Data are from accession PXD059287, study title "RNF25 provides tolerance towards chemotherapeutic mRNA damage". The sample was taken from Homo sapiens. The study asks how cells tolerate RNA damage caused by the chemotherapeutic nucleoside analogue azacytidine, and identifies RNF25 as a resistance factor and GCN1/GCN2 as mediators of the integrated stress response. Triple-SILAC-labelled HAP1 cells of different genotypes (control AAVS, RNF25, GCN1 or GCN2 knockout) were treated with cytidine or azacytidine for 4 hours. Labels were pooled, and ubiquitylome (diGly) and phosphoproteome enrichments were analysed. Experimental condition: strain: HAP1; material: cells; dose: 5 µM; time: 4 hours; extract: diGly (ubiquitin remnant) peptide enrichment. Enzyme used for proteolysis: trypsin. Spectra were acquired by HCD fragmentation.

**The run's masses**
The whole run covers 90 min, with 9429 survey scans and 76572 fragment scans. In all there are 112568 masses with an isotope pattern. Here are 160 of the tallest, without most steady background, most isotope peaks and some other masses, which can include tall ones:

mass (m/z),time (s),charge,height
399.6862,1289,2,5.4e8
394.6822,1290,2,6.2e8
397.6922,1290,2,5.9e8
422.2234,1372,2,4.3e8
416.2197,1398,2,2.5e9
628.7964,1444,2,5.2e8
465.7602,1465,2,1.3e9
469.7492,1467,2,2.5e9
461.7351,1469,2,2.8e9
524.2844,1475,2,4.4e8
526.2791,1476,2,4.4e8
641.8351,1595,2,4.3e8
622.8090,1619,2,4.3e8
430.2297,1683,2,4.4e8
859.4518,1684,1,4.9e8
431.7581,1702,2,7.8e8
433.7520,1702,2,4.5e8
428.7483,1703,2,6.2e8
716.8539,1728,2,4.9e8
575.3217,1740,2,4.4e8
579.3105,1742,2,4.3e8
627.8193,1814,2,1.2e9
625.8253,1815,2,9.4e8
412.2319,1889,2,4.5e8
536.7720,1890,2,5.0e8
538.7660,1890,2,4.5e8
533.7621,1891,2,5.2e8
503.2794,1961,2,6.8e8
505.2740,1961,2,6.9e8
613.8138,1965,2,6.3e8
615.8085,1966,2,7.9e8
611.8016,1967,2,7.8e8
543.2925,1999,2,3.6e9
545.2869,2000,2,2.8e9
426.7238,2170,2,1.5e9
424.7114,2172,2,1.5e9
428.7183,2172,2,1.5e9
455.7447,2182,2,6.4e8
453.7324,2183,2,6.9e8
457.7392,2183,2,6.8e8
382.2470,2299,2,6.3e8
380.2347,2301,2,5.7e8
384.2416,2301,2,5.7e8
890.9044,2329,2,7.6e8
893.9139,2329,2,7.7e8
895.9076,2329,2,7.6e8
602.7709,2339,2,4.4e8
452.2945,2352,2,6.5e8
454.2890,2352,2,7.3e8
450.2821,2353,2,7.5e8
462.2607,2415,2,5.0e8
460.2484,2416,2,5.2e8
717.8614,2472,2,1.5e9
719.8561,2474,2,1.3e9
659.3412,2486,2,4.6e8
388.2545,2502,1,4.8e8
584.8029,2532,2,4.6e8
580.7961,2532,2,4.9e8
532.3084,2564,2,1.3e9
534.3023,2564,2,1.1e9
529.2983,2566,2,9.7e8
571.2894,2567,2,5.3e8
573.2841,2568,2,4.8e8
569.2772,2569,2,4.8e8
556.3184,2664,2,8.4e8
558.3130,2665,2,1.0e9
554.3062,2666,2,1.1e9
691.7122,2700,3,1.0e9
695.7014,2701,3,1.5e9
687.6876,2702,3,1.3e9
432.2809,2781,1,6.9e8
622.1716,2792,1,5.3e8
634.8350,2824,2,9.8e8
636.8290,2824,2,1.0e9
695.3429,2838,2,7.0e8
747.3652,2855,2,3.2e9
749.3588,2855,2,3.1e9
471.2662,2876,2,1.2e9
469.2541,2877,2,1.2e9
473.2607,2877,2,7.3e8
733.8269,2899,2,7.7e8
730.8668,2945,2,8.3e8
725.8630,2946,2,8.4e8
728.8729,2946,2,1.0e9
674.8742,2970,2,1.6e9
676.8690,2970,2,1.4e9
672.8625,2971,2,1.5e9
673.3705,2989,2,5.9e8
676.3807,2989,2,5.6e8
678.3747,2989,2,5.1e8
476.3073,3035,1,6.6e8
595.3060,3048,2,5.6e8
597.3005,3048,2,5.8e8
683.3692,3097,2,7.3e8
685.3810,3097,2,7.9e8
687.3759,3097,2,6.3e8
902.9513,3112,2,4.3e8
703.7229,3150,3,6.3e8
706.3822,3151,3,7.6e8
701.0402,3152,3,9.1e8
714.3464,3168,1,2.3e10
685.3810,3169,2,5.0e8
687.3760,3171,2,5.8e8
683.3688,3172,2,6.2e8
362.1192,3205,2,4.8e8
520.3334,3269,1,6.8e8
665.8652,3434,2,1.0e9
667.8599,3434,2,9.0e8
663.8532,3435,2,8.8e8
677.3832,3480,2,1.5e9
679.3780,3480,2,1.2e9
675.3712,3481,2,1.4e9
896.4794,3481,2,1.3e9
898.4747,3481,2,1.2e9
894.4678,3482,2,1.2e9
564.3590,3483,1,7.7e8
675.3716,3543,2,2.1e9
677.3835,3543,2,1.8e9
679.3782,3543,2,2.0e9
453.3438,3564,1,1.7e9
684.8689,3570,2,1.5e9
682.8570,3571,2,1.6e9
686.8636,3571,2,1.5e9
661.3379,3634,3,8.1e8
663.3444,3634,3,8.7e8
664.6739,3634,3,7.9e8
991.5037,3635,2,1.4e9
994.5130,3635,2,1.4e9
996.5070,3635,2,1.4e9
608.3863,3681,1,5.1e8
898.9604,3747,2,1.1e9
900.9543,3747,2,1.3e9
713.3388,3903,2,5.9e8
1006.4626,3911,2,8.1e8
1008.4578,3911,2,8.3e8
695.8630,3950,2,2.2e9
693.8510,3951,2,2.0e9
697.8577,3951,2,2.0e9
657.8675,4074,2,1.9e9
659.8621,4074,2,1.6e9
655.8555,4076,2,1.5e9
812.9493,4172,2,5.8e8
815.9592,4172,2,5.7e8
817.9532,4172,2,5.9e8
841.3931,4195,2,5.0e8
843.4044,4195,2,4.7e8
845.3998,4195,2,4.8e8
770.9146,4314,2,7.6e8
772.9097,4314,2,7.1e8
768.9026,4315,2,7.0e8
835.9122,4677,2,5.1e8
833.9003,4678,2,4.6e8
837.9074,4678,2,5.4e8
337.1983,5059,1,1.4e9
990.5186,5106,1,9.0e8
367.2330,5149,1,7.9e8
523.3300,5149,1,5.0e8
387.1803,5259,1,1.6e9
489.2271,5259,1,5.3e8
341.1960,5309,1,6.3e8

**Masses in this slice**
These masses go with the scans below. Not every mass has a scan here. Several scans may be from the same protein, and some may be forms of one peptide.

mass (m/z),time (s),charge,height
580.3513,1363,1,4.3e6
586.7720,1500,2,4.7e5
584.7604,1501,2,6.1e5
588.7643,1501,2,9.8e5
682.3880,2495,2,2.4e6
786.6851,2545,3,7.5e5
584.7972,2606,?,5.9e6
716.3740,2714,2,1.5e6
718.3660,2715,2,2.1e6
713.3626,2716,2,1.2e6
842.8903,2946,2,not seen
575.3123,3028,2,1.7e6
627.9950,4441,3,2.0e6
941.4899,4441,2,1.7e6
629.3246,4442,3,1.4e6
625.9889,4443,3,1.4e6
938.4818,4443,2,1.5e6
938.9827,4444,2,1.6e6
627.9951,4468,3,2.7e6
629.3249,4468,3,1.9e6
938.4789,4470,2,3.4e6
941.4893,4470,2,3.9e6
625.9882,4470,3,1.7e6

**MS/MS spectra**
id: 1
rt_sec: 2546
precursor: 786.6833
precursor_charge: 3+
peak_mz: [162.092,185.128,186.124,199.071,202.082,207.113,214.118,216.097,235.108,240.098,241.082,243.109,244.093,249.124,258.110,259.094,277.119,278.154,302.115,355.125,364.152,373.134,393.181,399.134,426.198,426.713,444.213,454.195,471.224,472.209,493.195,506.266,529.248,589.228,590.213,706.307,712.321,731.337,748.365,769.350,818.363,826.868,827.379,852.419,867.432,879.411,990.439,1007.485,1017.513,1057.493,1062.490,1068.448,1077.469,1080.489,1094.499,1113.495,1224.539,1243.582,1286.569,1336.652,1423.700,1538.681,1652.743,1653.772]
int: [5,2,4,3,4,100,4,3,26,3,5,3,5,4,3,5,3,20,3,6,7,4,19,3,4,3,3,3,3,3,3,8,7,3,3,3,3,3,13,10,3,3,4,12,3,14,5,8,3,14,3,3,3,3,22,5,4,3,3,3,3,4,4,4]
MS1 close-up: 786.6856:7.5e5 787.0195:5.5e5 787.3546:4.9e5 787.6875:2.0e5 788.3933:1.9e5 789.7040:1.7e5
Peak annotations: 207.113 a2; 235.108 b2; 1094.499 y9; 278.154 y2; 393.181 y3; 879.411 y7; 748.365 y6; 506.266 y4; 364.152 b3; 355.125 internal EEN-H2O; 259.094 internal EE; 244.093 internal EN; 241.082 internal EE-H2O; 990.439 y8-NH3; 1652.743 y13; 1538.681 y12; 186.124 internal NV-CO; 214.118 internal NV; 373.134 internal EEN; 249.124 internal FE-CO; 216.097 internal SQ; 471.224 internal NQID; 589.228 b5-H2O; 1336.652 y10; 493.195 b4; 1077.469 y9-NH3; 818.363 y13-NH3²⁺; 277.119 internal FE; 826.868 y13²⁺; 590.213 b5-NH3; 706.307 b6; 243.109 internal NQ; 472.209 internal EENV; 731.337 y6-NH3
ID: SFEENVNDSK[GG]SQMNQIDMK
ID confidence: very strong

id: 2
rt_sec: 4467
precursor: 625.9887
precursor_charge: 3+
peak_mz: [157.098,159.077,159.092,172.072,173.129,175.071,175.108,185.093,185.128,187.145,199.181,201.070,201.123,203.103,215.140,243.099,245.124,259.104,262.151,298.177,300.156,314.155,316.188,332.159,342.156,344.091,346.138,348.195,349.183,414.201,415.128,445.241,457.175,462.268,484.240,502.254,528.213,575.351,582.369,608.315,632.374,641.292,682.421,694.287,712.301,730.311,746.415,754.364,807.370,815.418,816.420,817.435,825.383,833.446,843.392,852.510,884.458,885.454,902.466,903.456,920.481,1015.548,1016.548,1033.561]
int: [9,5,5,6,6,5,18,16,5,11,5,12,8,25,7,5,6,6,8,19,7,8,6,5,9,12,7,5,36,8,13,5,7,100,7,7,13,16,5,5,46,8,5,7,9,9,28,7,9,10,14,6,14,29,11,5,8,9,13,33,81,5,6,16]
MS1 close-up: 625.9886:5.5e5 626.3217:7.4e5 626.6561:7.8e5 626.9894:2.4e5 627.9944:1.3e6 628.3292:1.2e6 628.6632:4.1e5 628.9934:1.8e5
Peak annotations: 462.268 y4; 920.481 y9; 632.374 y6; 349.183 y3; 903.456 y9-NH3; 833.446 y8; 746.415 y7; 203.103 b2; 298.177 b3-H2O; 175.108 a2; 185.093 b2-H2O; 1033.561 y10; 575.351 y5; 825.383 b7-H2O; 816.420 y8-NH3; 902.466 y9-H2O; 528.213 internal LADC[+125.0477]; 415.128 internal ADC[+125.0477]; 344.091 internal DC[+125.0477]; 843.392 b7; 187.145 internal TL-CO; 712.301 b6-H2O; 730.311 b6; 201.123 internal IS; 262.151 y2; 300.156 internal LAD; 346.138 internal SSNG; 215.140 internal TL; 502.254 b5; 457.175 internal DC[+125.0477]L; 484.240 b5-H2O; 316.188 b3; 173.129 internal IS-CO; 1016.548 y10-NH3; 259.104 internal SNG; 172.072 internal NG; 245.124 y2-NH3; 185.128 internal LA; 175.071 internal SS; 1015.548 y10-H2O; 445.241 y4-NH3; 332.159 y3-NH3
ID: TTLADC[+125.0477]LISSNGIISSR
ID confidence: strong

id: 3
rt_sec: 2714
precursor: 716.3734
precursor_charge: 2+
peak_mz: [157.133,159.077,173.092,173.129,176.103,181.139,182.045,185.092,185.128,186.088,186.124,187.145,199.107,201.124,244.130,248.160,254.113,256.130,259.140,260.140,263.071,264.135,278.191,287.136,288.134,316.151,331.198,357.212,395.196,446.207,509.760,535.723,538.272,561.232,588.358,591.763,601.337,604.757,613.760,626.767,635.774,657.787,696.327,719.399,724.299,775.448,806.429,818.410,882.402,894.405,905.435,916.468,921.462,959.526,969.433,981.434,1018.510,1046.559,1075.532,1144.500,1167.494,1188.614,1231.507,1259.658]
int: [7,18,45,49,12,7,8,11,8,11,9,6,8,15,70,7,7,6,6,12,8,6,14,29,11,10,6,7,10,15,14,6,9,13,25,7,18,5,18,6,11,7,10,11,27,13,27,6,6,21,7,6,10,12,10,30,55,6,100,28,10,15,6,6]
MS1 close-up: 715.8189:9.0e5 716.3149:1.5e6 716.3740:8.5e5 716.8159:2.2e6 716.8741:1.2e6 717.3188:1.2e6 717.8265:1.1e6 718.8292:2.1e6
Peak annotations: 1075.532 y11; 244.130 b3; 1018.510 y10; 173.092 b2; 806.429 y8; 588.358 y6; 1188.614 y12; 509.760 y10²⁺; 278.191 y2; 719.399 y7; 921.462 y9; 538.272 y11²⁺; 185.128 internal AL; 157.133 internal AL-CO; 357.212 b4; 181.139 y1; 1259.658 y13
ID: TAALGPDSMGGPVPR[Label:13C(6)]
ID confidence: very strong

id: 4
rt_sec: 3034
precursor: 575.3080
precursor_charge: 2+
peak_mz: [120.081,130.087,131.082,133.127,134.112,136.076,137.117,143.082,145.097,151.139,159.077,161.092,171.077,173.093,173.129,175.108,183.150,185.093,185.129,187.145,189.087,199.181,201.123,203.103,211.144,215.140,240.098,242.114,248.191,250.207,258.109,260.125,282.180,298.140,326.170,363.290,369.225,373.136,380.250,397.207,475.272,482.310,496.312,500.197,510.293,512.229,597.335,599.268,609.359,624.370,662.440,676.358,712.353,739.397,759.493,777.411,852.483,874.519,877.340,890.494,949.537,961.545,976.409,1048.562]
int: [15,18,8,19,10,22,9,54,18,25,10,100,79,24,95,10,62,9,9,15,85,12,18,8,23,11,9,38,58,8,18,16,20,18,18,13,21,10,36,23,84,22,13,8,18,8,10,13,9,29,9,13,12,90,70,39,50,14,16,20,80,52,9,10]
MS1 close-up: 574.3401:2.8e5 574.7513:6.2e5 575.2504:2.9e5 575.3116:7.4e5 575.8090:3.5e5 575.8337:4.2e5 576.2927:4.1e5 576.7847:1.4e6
Peak annotations: 161.092 a2; 189.087 b2; 171.077 b2-H2O; 248.191 y2; 777.411 y6; 242.114 b3-H2O; 151.139 y1; 890.494 y7; 133.127 y1-H2O; 260.125 b3; 676.358 y5; 134.112 y1-NH3; 1048.562 y9
ID: TSALTC[+125.0477]SLPK[+4.0251]
ID confidence: strong

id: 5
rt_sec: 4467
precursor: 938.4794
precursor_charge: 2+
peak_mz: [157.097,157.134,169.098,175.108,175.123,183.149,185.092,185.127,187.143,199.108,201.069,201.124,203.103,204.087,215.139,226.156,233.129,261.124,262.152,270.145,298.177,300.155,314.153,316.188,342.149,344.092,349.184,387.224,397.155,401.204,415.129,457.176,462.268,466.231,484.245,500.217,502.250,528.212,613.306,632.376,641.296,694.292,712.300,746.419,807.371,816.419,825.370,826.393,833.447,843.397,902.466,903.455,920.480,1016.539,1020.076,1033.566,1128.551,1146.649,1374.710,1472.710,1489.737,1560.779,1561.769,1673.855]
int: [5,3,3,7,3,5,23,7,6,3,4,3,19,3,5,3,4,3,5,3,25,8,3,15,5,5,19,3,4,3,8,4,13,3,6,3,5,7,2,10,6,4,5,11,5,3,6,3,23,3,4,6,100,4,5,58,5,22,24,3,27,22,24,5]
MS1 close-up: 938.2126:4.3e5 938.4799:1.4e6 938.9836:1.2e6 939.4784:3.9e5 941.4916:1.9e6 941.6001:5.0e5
The same neutral mass as scan 2, at another charge and at about the same time. The peaks in common include scan 2's y2, y3, y4, y6, y7, y8, y9 and y10.
Peak annotations: 920.480 y9; 1033.566 y10; 1489.737 y13; 298.177 b3-H2O; 1374.710 y12; 1561.769 y14 isotope; 185.092 b2-H2O; 833.447 y8; 1146.649 y11; 1560.779 y14; 203.103 b2; 349.184 y3; 316.188 b3; 462.268 y4; 746.419 y7; 632.376 y6; 300.155 internal LAD; 415.129 internal ADC[+125.0477]; 175.108 a2; 528.212 internal LADC[+125.0477]; 484.245 b5-H2O; 187.143 internal TL-CO; 903.455 y9-NH3; 502.250 b5; 262.152 y2; 215.139 internal TL; 1673.855 y15; 712.300 b6-H2O; 342.149 internal C[+125.0477]L; 344.092 internal DC[+125.0477]; 902.466 y9-H2O; 457.176 internal DC[+125.0477]L; 1016.539 y10-NH3; 387.224 b4; 401.204 internal TLAD; 843.397 b7; 1472.710 y13-NH3; 816.419 y8-NH3; 201.124 internal IS; 314.153 internal C[+125.0477]L-CO
ID: TTLADC[+125.0477]LISSNGIISSR
ID confidence: strong

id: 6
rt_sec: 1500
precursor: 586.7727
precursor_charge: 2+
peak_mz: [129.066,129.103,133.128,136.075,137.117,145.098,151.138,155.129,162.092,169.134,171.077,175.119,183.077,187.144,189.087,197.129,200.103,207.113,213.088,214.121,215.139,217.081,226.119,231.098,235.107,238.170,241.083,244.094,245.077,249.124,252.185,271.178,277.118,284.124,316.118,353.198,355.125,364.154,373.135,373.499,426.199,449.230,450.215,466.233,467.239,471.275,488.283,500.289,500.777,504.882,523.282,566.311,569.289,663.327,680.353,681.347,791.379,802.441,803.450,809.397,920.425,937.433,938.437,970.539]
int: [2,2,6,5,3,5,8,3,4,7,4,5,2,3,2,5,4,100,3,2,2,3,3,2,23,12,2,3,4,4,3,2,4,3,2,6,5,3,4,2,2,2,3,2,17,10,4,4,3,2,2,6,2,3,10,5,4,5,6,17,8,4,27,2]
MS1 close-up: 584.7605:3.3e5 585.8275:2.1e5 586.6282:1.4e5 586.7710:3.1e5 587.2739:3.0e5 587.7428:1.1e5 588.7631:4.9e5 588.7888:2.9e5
Against scan 1, this peptide measures about 1185.50 Da lighter. Shared peaks include scan 1's b2 and b3. Moved by the same mass: that scan's y13 to 467.239 (y4 here).
Peak annotations: 207.113 a2; 938.437 y8; 235.107 b2; 809.397 y7; 467.239 y4; 238.170 y2; 680.353 y6; 920.425 y8-H2O; 151.138 y1; 566.311 y5; 133.128 y1-H2O; 353.198 y3; 355.125 internal EEN-H2O; 277.118 internal FE; 249.124 internal FE-CO; 791.379 y7-H2O; 373.135 internal EEN; 244.094 internal EN; 364.154 b3; 450.215 y4-NH3; 663.327 y6-NH3; 449.230 y4-H2O; 214.121 internal NV
ID: SFEENVNDSK[Label:2H(4)]
ID confidence: very strong

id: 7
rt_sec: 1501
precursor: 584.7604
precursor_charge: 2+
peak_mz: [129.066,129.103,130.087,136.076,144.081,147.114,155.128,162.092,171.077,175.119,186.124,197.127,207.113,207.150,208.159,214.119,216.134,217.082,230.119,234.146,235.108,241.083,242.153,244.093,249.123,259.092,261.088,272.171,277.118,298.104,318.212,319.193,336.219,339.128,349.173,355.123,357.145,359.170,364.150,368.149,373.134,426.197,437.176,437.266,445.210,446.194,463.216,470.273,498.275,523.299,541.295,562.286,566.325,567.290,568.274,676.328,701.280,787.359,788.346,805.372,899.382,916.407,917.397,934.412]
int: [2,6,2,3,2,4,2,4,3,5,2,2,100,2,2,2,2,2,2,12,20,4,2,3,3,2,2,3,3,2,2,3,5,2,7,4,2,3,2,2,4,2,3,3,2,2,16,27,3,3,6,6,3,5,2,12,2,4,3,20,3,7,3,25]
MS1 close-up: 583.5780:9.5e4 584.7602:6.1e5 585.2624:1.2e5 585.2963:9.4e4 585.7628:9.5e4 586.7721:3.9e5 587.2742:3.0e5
Compared with scan 6, the neutral mass is about 4.02 Da lighter. Shared peaks include scan 6's b2 and b3. Shifted by that mass: scan 6's y1 to 147.114, y2 to 234.146, y3 to 349.173, y4 to 463.216, y5 to 562.286.
Peak annotations: 207.113 a2; 934.412 y8; 235.108 b2; 805.372 y7; 463.216 y4; 234.146 y2; 676.328 y6; 349.173 y3; 916.407 y8-H2O; 129.103 y1-H2O; 562.286 y5; 241.083 internal EE-H2O; 147.114 y1; 373.134 internal EEN; 787.359 y7-H2O; 249.123 internal FE-CO; 277.118 internal FE; 244.093 internal EN; 788.346 y7-NH3; 364.150 b3; 130.087 y1-NH3; 186.124 internal NV-CO; 259.092 internal EE; 446.194 y4-NH3; 445.210 y4-H2O; 216.134 y2-H2O; 214.119 internal NV
ID: SFEENVNDSK
ID confidence: very strong

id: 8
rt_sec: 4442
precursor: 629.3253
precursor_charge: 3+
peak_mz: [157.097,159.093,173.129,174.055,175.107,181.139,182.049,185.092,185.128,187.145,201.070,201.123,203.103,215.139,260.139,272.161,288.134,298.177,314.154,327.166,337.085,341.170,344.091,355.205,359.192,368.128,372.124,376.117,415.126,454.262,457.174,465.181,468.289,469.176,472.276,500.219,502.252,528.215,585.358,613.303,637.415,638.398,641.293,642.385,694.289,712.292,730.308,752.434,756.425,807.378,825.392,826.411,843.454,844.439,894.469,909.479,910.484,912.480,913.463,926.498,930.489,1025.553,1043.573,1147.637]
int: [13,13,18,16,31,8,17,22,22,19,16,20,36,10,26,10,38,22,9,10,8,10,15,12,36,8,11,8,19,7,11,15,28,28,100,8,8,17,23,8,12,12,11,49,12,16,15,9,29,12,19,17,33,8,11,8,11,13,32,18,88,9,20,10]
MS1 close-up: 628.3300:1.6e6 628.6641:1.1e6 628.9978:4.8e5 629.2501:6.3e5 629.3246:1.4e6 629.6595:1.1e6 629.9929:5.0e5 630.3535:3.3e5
Relative to scan 2, this peptide measures about 10.01 Da heavier. The peaks in common include that scan's b2, b5 and b6. Shifted by that mass: scan 2's y2 to 272.161, y3 to 359.192, y4 to 472.276, y5 to 585.358, y6 to 642.385.
Peak annotations: 472.276 y4; 930.489 y9; 642.385 y6; 203.103 b2; 359.192 y3; 843.454 y8; 913.463 y9-NH3; 175.107 a2; 756.425 y7; 585.358 y5; 298.177 b3-H2O; 185.128 y1; 185.092 b2-H2O; 1043.573 y10; 201.123 internal IS; 187.145 internal TL-CO; 415.126 internal ADC[+125.0477]; 173.129 internal IS-CO; 528.215 internal LADC[+125.0477]; 712.292 b6-H2O; 730.308 b6; 344.091 internal DC[+125.0477]; 912.480 y9-H2O; 457.174 internal DC[+125.0477]L; 272.161 y2; 215.139 internal TL; 1025.553 y10-H2O; 502.252 b5; 454.262 y4-H2O
ID: TTLADC[+125.0477]LISSNGIISSR[+10.0083]
ID confidence: strong

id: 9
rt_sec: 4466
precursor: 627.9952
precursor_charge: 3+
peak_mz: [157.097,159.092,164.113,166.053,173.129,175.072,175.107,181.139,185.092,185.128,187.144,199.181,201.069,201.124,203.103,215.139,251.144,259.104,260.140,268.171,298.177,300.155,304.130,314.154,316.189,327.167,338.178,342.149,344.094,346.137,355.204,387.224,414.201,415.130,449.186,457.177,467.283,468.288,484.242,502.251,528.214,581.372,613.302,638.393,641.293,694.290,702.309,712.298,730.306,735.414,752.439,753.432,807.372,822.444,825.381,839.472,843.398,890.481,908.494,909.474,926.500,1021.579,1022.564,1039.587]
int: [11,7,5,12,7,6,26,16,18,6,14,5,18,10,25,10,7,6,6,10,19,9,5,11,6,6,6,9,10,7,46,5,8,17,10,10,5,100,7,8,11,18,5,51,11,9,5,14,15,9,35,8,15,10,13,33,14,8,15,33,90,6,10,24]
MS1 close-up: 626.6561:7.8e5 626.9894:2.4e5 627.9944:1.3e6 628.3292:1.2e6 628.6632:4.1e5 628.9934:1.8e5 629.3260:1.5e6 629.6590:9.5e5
Compared with scan 2, the neutral mass is about 6.02 Da heavier. Recurring here: that scan's b2, b3, b5, b6 and b7. Moved by the same mass: scan 2's y2 to 268.171, y3 to 355.204, y4 to 468.288, y5 to 581.372, y6 to 638.393.
Peak annotations: 468.288 y4; 926.500 y9; 638.393 y6; 355.204 y3; 752.439 y7; 839.472 y8; 909.474 y9-NH3; 175.107 a2; 203.103 b2; 1039.587 y10; 298.177 b3-H2O; 185.092 b2-H2O; 581.372 y5; 415.130 internal ADC[+125.0477]; 181.139 y1; 908.494 y9-H2O; 730.306 b6; 712.298 b6-H2O; 843.398 b7; 187.144 internal TL-CO; 825.381 b7-H2O; 528.214 internal LADC[+125.0477]; 314.154 internal C[+125.0477]L-CO; 822.444 y8-NH3; 201.124 internal IS; 344.094 internal DC[+125.0477]; 268.171 y2; 215.139 internal TL; 457.177 internal DC[+125.0477]L; 1022.564 y10-NH3; 342.149 internal C[+125.0477]L; 300.155 internal LAD; 735.414 y7-NH3; 502.251 b5; 346.137 internal SSNG; 173.129 internal IS-CO; 484.242 b5-H2O; 251.144 y2-NH3; 316.189 b3; 185.128 internal LA; 175.072 internal SS; 259.104 internal SNG; 1021.579 y10-H2O; 338.178 y3-NH3; 702.309 a6; 164.113 y1-NH3; 387.224 b4
ID: TTLADC[+125.0477]LISSNGIISSR[+6.0201]
ID confidence: strong

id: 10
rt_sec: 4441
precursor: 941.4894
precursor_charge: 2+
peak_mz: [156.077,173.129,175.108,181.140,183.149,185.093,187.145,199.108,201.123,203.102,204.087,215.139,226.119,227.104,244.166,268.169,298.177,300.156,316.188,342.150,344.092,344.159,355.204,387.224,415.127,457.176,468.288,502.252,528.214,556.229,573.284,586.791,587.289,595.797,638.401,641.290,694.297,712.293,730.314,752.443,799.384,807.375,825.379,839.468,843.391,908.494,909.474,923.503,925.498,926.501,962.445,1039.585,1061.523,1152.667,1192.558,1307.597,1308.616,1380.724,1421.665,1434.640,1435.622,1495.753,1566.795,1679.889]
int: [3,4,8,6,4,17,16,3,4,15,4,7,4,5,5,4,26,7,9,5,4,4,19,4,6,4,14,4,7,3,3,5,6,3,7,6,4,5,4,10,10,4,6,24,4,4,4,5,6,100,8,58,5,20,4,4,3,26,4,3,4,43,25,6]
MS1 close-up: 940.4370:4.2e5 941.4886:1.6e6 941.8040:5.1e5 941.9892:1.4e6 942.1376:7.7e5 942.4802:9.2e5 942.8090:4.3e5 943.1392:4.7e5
Same neutral mass as scan 9, at another charge and at about the same time. The peaks in common include that scan's y2, y3, y4, y6, y7, y8, y9 and y10.
Peak annotations: 926.501 y9; 1039.585 y10; 1495.753 y13; 1380.724 y12; 298.177 b3-H2O; 1566.795 y14; 839.468 y8; 1152.667 y11; 355.204 y3; 185.093 b2-H2O; 187.145 internal TL-CO; 203.102 b2; 468.288 y4; 752.443 y7; 316.188 b3; 175.108 a2; 300.156 internal LAD; 215.139 internal TL; 638.401 y6; 528.214 internal LADC[+125.0477]; 1679.889 y15; 181.140 y1; 415.127 internal ADC[+125.0477]; 825.379 b7-H2O; 712.293 b6-H2O; 342.150 internal C[+125.0477]L; 909.474 y9-NH3; 387.224 b4; 268.169 y2; 344.092 internal DC[+125.0477]; 730.314 b6; 201.123 internal IS; 457.176 internal DC[+125.0477]L; 173.129 internal IS-CO; 502.252 b5; 843.391 b7; 908.494 y9-H2O
ID: TTLADC[+125.0477]LISSNGIISSR[+6.0201]
ID confidence: strong

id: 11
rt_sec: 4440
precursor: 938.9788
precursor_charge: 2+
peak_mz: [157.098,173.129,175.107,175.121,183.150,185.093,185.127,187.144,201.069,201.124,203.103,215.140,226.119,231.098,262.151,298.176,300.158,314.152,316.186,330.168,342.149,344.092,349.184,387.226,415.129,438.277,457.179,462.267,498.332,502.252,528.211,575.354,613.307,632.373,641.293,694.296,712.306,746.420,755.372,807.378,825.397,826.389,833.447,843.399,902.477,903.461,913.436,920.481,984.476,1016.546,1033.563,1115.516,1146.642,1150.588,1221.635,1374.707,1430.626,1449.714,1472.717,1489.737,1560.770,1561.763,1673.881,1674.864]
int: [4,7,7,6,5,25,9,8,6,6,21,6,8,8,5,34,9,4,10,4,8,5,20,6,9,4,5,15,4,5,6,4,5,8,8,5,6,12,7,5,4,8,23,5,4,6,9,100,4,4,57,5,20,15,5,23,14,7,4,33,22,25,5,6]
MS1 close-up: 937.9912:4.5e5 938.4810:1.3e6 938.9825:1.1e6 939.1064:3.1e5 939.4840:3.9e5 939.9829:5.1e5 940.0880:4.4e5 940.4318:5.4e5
Peak annotations: 920.481 y9; 1033.563 y10; 298.176 b3-H2O; 1489.737 y13; 185.093 b2-H2O; 1561.763 y14 isotope; 1374.707 y12; 833.447 y8; 1560.770 y14; 203.103 b2; 1146.642 y11; 349.184 y3; 462.267 y4; 746.420 y7; 316.186 b3; 185.127 internal LA; 300.158 internal LAD; 415.129 internal ADC[+125.0477]; 632.373 y6; 187.144 internal TL-CO; 342.149 internal C[+125.0477]L; 175.107 a2; 173.129 internal IS-CO; 903.461 y9-NH3; 712.306 b6-H2O; 387.226 b4; 528.211 internal LADC[+125.0477]; 175.121 y1; 215.140 internal TL; 201.124 internal IS; 344.092 internal DC[+125.0477]; 843.399 b7; 502.252 b5; 457.179 internal DC[+125.0477]L; 262.151 y2; 1016.546 y10-NH3; 902.477 y9-H2O; 314.152 internal C[+125.0477]L-CO; 1472.717 y13-NH3; 575.354 y5
ID: TTLADC[+125.0477]LISSNGIISSR picked at isotope +1
ID confidence: strong

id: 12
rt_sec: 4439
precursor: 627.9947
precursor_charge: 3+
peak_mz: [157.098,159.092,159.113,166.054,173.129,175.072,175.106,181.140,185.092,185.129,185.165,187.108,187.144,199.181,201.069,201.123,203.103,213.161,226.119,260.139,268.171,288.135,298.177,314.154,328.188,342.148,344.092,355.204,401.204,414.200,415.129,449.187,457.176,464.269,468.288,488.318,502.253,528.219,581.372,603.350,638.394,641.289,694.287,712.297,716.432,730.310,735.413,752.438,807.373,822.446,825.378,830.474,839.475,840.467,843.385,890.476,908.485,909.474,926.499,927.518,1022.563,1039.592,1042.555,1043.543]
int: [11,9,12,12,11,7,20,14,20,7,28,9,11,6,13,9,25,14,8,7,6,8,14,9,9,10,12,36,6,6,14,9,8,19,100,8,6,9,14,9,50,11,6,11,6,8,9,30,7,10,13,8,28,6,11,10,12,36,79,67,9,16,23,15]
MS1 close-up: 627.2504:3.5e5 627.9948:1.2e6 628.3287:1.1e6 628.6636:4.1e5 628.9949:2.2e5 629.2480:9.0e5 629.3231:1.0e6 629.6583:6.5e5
Same precursor as scan 9 and at about the same time. Shared peaks include scan 9's y3, y4, y5, y6, y7, y8, y9 and y10.
Peak annotations: 468.288 y4; 926.499 y9; 638.394 y6; 355.204 y3; 909.474 y9-NH3; 752.438 y7; 839.475 y8; 203.103 b2; 185.092 b2-H2O; 175.106 a2; 1039.592 y10; 181.140 y1; 415.129 internal ADC[+125.0477]; 581.372 y5; 298.177 b3-H2O; 825.378 b7-H2O; 344.092 internal DC[+125.0477]; 908.485 y9-H2O; 712.297 b6-H2O; 173.129 internal IS-CO; 843.385 b7; 822.446 y8-NH3; 342.148 internal C[+125.0477]L; 735.413 y7-NH3; 314.154 internal C[+125.0477]L-CO; 201.123 internal IS; 1022.563 y10-NH3; 730.310 b6; 457.176 internal DC[+125.0477]L; 175.072 internal SS; 185.129 internal LA; 268.171 y2; 401.204 internal TLAD; 502.253 b5
ID: TTLADC[+125.0477]LISSNGIISSR[+6.0201]
ID confidence: strong

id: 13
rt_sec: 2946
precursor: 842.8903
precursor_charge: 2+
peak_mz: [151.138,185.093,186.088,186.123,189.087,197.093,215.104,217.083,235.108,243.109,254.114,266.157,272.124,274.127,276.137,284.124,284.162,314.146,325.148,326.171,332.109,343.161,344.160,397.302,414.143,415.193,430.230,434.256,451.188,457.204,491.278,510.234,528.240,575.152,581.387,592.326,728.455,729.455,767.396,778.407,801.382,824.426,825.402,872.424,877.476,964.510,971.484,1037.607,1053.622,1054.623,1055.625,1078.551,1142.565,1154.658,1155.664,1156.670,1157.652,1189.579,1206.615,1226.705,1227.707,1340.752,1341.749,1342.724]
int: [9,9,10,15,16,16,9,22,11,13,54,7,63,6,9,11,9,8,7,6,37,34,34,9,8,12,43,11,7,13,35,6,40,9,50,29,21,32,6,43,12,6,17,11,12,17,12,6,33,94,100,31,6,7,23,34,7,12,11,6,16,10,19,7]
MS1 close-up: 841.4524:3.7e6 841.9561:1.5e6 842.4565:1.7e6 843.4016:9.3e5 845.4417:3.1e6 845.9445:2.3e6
Peak annotations: 778.407 y7; 332.109 b3; 491.278 y5; 1078.551 y10; 592.326 y6; 217.083 b2; 964.510 y9; 189.087 a2; 877.476 y8; 1189.579 y11-NH3; 1206.615 y11; 434.256 y4; 284.124 internal PAD; 151.138 y1
ID: SEDFQNSVWTGPADK[Label:2H(4)]
ID confidence: very strong

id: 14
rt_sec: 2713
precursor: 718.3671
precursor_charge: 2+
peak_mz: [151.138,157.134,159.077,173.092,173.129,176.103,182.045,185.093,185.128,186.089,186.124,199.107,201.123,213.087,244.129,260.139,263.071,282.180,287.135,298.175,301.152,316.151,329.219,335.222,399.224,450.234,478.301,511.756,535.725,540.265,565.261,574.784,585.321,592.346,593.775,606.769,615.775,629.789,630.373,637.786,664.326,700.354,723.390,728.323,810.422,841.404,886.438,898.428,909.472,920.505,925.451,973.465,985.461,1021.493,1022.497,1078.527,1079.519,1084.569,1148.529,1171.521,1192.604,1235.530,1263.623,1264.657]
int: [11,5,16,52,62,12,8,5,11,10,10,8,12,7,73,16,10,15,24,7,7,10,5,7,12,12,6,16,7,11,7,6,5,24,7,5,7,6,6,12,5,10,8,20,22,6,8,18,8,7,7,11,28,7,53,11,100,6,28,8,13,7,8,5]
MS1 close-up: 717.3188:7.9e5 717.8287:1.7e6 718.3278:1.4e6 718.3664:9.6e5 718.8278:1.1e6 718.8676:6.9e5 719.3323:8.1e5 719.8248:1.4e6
Compared with scan 3, this peptide measures about 3.99 Da heavier. Shared peaks include that scan's b2 and b3. Moved by the same mass: scan 3's y1 to 185.128, y2 to 282.180, y6 to 592.346, y7 to 723.390, y8 to 810.422.
Peak annotations: 1079.519 y11; 244.129 b3; 1022.497 y10; 173.092 b2; 592.346 y6; 810.422 y8; 511.756 y10²⁺; 282.180 y2; 1192.604 y12; 185.128 y1; 540.265 y11²⁺; 723.390 y7; 1263.623 y13; 925.451 y9; 213.087 internal PD; 478.301 y4; 185.093 internal PD-CO
ID: TAALGPDSMGGPVPR[Label:13C(6)15N(4)]
ID confidence: very strong

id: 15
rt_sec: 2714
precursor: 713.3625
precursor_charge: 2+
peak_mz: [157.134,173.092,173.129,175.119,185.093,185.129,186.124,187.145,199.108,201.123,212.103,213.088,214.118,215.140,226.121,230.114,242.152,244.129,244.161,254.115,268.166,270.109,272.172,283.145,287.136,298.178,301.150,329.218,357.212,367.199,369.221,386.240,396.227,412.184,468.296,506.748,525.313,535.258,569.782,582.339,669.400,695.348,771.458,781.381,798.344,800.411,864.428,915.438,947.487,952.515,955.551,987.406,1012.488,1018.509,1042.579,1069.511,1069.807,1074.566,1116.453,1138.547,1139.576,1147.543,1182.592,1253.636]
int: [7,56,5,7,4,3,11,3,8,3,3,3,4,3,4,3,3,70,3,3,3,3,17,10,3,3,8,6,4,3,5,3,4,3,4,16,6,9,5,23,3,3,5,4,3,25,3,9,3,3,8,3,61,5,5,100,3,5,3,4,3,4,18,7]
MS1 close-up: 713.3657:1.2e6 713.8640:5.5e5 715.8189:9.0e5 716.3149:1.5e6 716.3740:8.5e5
Relative to scan 3, this peptide measures about 6.02 Da lighter. The peaks in common include scan 3's b2, b3 and b4. Moved by the same mass: scan 3's y1 to 175.119, y2 to 272.172, y6 to 582.339, y8 to 800.411, y9 to 915.438.
Peak annotations: 1069.511 y11; 244.129 b3; 1012.488 y10; 173.092 b2; 800.411 y8; 582.339 y6; 1182.592 y12; 272.172 y2; 506.748 y10²⁺; 915.438 y9; 535.258 y11²⁺; 157.134 internal AL-CO; 1253.636 y13; 175.119 y1; 525.313 y5; 329.218 a4; 357.212 b4; 396.227 b5-H2O; 468.296 y4; 185.093 internal PD-CO; 226.121 b3-H2O; 268.166 internal LGP; 185.129 internal AL; 242.152 internal ALG; 212.103 internal GGP; 213.088 internal PD; 270.109 internal GPD
ID: TAALGPDSMGGPVPR
ID confidence: very strong

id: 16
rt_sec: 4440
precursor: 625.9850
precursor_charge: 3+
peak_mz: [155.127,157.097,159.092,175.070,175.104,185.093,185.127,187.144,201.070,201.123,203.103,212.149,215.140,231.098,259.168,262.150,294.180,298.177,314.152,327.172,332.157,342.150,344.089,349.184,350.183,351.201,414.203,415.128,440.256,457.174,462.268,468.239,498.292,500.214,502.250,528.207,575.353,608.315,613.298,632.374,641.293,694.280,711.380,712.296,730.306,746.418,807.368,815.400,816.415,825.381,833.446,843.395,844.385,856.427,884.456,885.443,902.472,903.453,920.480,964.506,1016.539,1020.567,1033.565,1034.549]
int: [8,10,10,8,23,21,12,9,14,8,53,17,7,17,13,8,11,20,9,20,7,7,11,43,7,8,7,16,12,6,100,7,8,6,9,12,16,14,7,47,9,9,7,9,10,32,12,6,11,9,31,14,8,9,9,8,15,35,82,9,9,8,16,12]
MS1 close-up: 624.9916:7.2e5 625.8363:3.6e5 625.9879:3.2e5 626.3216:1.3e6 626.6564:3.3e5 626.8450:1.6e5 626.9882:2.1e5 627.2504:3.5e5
Same neutral mass as scan 5, at another charge and at about the same time. Shared peaks include that scan's y2, y3, y4, y6, y7, y8, y9 and y10.
Peak annotations: 462.268 y4; 920.480 y9; 203.103 b2; 632.374 y6; 349.184 y3; 903.453 y9-NH3; 746.418 y7; 833.446 y8; 175.104 a2; 185.093 b2-H2O; 298.177 b3-H2O; 415.128 internal ADC[+125.0477]; 575.353 y5; 1033.565 y10; 902.472 y9-H2O; 843.395 b7; 185.127 internal LA; 344.089 internal DC[+125.0477]; 816.415 y8-NH3; 730.306 b6; 502.250 b5; 187.144 internal TL-CO; 314.152 internal C[+125.0477]L-CO; 825.381 b7-H2O; 712.296 b6-H2O; 1016.539 y10-NH3; 262.150 y2; 175.070 internal SS; 201.123 internal IS; 332.157 y3-NH3; 342.150 internal C[+125.0477]L; 215.140 internal TL; 815.400 a7; 457.174 internal DC[+125.0477]L
ID: TTLADC[+125.0477]LISSNGIISSR
ID confidence: strong

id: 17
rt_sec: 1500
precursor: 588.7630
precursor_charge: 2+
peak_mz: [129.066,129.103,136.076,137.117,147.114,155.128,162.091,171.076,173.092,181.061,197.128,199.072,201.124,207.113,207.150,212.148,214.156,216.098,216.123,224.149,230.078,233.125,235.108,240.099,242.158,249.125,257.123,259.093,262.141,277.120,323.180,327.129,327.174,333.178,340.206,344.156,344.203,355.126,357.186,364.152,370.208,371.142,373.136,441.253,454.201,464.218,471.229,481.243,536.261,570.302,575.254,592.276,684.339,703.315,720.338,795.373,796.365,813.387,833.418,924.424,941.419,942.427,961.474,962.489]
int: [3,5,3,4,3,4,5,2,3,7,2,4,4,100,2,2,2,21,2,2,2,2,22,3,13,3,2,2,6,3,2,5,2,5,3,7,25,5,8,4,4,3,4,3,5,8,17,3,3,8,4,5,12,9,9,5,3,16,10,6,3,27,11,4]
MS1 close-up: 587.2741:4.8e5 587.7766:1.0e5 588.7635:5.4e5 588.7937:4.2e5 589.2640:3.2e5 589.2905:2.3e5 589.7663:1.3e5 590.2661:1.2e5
Relative to scan 7, the neutral mass is about 8.01 Da heavier. Recurring here: that scan's b2 and b3. Moved by the same mass: that scan's y2 to 242.158, y3 to 357.186, y4 to 471.229, y5 to 570.302, y6 to 684.339.
Peak annotations: 207.113 a2; 942.427 y8; 235.108 b2; 471.229 y4; 813.387 y7; 242.158 y2; 684.339 y6; 570.302 y5; 357.186 y3; 924.424 y8-H2O; 795.373 y7-H2O; 355.126 internal EEN-H2O; 454.201 y4-NH3; 373.136 internal EEN; 155.128 y1; 364.152 b3; 137.117 y1-H2O; 249.125 internal FE-CO; 277.120 internal FE; 796.365 y7-NH3; 224.149 y2-H2O; 230.078 internal ND; 259.093 internal EE
ID: SFEENVNDSK[Label:13C(6)15N(2)]
ID confidence: strong

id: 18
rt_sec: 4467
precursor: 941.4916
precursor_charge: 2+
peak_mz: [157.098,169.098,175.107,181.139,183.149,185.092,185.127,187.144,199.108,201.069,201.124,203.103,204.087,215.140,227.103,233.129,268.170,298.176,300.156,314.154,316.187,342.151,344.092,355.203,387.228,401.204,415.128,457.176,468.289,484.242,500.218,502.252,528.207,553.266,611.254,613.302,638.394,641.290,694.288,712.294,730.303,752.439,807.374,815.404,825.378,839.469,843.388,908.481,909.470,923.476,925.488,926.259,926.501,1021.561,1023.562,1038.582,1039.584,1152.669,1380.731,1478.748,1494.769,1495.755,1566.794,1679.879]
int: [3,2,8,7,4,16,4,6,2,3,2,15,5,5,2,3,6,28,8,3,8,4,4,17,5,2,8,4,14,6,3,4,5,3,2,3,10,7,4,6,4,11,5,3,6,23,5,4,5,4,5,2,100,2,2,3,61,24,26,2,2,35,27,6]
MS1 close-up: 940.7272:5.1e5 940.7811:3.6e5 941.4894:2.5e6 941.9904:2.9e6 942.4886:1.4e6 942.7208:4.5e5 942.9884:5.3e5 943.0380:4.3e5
The same precursor as scan 10 and at about the same time. Shared peaks include that scan's y8, y9, y10, y11, y12, y13, y14 and y15.
Peak annotations: 926.501 y9; 1039.584 y10; 1495.755 y13; 298.176 b3-H2O; 1566.794 y14; 1380.731 y12; 1152.669 y11; 839.469 y8; 355.203 y3; 185.092 b2-H2O; 203.103 b2; 468.289 y4; 752.439 y7; 638.394 y6; 175.107 a2; 316.187 b3; 415.128 internal ADC[+125.0477]; 300.156 internal LAD; 181.139 y1; 187.144 internal TL-CO; 1679.879 y15; 484.242 b5-H2O; 825.378 b7-H2O; 712.294 b6-H2O; 268.170 y2; 909.470 y9-NH3; 215.140 internal TL; 843.388 b7; 387.228 b4; 185.127 internal LA; 502.252 b5; 342.151 internal C[+125.0477]L; 730.303 b6; 457.176 internal DC[+125.0477]L; 344.092 internal DC[+125.0477]; 314.154 internal C[+125.0477]L-CO; 401.204 internal TLAD; 201.124 internal IS
ID: TTLADC[+125.0477]LISSNGIISSR[+6.0201]
ID confidence: strong

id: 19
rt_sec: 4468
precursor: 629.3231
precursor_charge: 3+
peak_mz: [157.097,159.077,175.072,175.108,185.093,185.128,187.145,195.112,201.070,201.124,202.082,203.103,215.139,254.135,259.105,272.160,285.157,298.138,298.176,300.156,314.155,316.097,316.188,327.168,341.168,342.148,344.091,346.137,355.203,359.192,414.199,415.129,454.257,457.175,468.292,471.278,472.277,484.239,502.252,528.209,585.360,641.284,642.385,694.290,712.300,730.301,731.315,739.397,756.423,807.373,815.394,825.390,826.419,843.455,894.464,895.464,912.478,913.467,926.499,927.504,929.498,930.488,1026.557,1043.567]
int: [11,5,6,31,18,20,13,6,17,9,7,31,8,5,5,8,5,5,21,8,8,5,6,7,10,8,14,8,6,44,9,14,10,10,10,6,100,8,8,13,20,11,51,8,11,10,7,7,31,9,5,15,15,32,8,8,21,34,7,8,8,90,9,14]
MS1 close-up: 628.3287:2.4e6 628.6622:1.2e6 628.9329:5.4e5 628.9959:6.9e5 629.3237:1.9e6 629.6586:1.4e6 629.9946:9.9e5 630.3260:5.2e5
Same precursor as scan 8 and at about the same time. Recurring here: that scan's y3, y4, y5, y6, y7, y8, y9 and y10.
Peak annotations: 472.277 y4; 930.488 y9; 642.385 y6; 359.192 y3; 913.467 y9-NH3; 843.455 y8; 203.103 b2; 175.108 a2; 756.423 y7; 298.176 b3-H2O; 912.478 y9-H2O; 185.128 y1; 585.360 y5; 185.093 b2-H2O; 826.419 y8-NH3; 825.390 b7-H2O; 1043.567 y10; 344.091 internal DC[+125.0477]; 415.129 internal ADC[+125.0477]; 187.145 internal TL-CO; 712.300 b6-H2O; 730.301 b6; 457.175 internal DC[+125.0477]L; 201.124 internal IS; 1026.557 y10-NH3; 484.239 b5-H2O; 342.148 internal C[+125.0477]L; 272.160 y2; 215.139 internal TL; 300.156 internal LAD; 346.137 internal SSNG; 314.155 internal C[+125.0477]L-CO; 502.252 b5; 739.397 y7-NH3; 202.082 internal SN; 175.072 internal SS; 316.188 b3; 316.097 internal DC[+125.0477]-CO; 285.157 internal NGI; 259.105 internal SNG
ID: TTLADC[+125.0477]LISSNGIISSR[+10.0083]
ID confidence: strong

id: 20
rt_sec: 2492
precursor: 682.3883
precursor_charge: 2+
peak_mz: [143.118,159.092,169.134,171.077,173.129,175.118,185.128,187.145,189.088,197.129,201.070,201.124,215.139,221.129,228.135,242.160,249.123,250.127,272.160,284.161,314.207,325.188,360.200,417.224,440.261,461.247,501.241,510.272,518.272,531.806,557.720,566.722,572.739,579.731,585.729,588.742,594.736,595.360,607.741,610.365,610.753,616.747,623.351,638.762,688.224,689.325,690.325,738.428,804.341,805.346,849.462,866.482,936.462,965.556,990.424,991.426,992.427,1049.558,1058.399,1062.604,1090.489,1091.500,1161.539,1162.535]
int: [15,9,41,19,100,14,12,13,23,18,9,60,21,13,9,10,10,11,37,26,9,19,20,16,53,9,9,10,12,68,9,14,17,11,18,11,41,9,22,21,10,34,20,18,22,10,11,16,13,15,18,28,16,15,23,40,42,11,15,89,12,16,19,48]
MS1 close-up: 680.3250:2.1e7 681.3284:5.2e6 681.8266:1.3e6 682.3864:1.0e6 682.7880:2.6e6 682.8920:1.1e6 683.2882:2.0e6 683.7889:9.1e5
Peak annotations: 1062.604 y10; 531.806 y10²⁺; 440.261 y4; 866.482 y8; 284.161 b3-H2O; 189.088 b2; 610.365 y6; 623.351 internal PVQQGL; 325.188 internal PVQ; 171.077 b2-H2O; 849.462 y8-NH3; 738.428 y7; 965.556 y9; 242.160 y2; 510.272 internal PVQQG
ID: STIPVQQGLPTSK[Label:13C(6)15N(2)]
ID confidence: very strong

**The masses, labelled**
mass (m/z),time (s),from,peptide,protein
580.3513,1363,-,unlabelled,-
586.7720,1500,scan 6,SFEENVNDSK[Label:2H(4)],ZFYVE16
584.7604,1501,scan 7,SFEENVNDSK,ZFYVE16
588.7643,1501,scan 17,SFEENVNDSK[Label:13C(6)15N(2)],ZFYVE16
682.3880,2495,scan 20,STIPVQQGLPTSK[Label:13C(6)15N(2)],ZFYVE16
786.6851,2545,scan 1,SFEENVNDSK[GG]SQMNQIDMK,ZFYVE16
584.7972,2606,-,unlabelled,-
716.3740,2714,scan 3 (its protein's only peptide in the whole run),TAALGPDSMGGPVPR[Label:13C(6)],YIF1A (rests on one peptide)
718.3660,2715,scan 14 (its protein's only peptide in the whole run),TAALGPDSMGGPVPR[Label:13C(6)15N(4)],YIF1A (rests on one peptide)
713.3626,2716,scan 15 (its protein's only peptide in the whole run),TAALGPDSMGGPVPR,YIF1A (rests on one peptide)
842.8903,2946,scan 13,SEDFQNSVWTGPADK[Label:2H(4)],EFL1
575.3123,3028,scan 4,TSALTC[+125.0477]SLPK[+4.0251],ZFYVE16
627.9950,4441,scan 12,TTLADC[+125.0477]LISSNGIISSR[+6.0201],EFL1
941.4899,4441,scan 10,TTLADC[+125.0477]LISSNGIISSR[+6.0201],EFL1
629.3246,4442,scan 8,TTLADC[+125.0477]LISSNGIISSR[+10.0083],EFL1
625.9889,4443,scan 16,TTLADC[+125.0477]LISSNGIISSR,EFL1
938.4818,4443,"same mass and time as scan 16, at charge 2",TTLADC[+125.0477]LISSNGIISSR,EFL1
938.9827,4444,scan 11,TTLADC[+125.0477]LISSNGIISSR picked at isotope +1,EFL1
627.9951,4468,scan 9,TTLADC[+125.0477]LISSNGIISSR[+6.0201],EFL1
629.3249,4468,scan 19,TTLADC[+125.0477]LISSNGIISSR[+10.0083],EFL1
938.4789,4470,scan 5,TTLADC[+125.0477]LISSNGIISSR,EFL1
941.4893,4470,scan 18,TTLADC[+125.0477]LISSNGIISSR[+6.0201],EFL1
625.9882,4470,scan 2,TTLADC[+125.0477]LISSNGIISSR,EFL1

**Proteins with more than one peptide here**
- Scans 1, 4, 6, 7, 17 and 20: 4 peptides of Zinc finger FYVE domain-containing protein 16 (ZFYVE16, Q7Z3T8). These scans cover residues 299-308, 549-567 and 615-627 of its 1539 residues.
- Scans 2, 5, 8, 9, 10, 11, 12, 13, 16, 18 and 19: 2 peptides of Elongation factor-like GTPase 1 (EFL1, Q7Z2Z2). These scans cover residues 33-49 and 840-854 of its 1120 residues.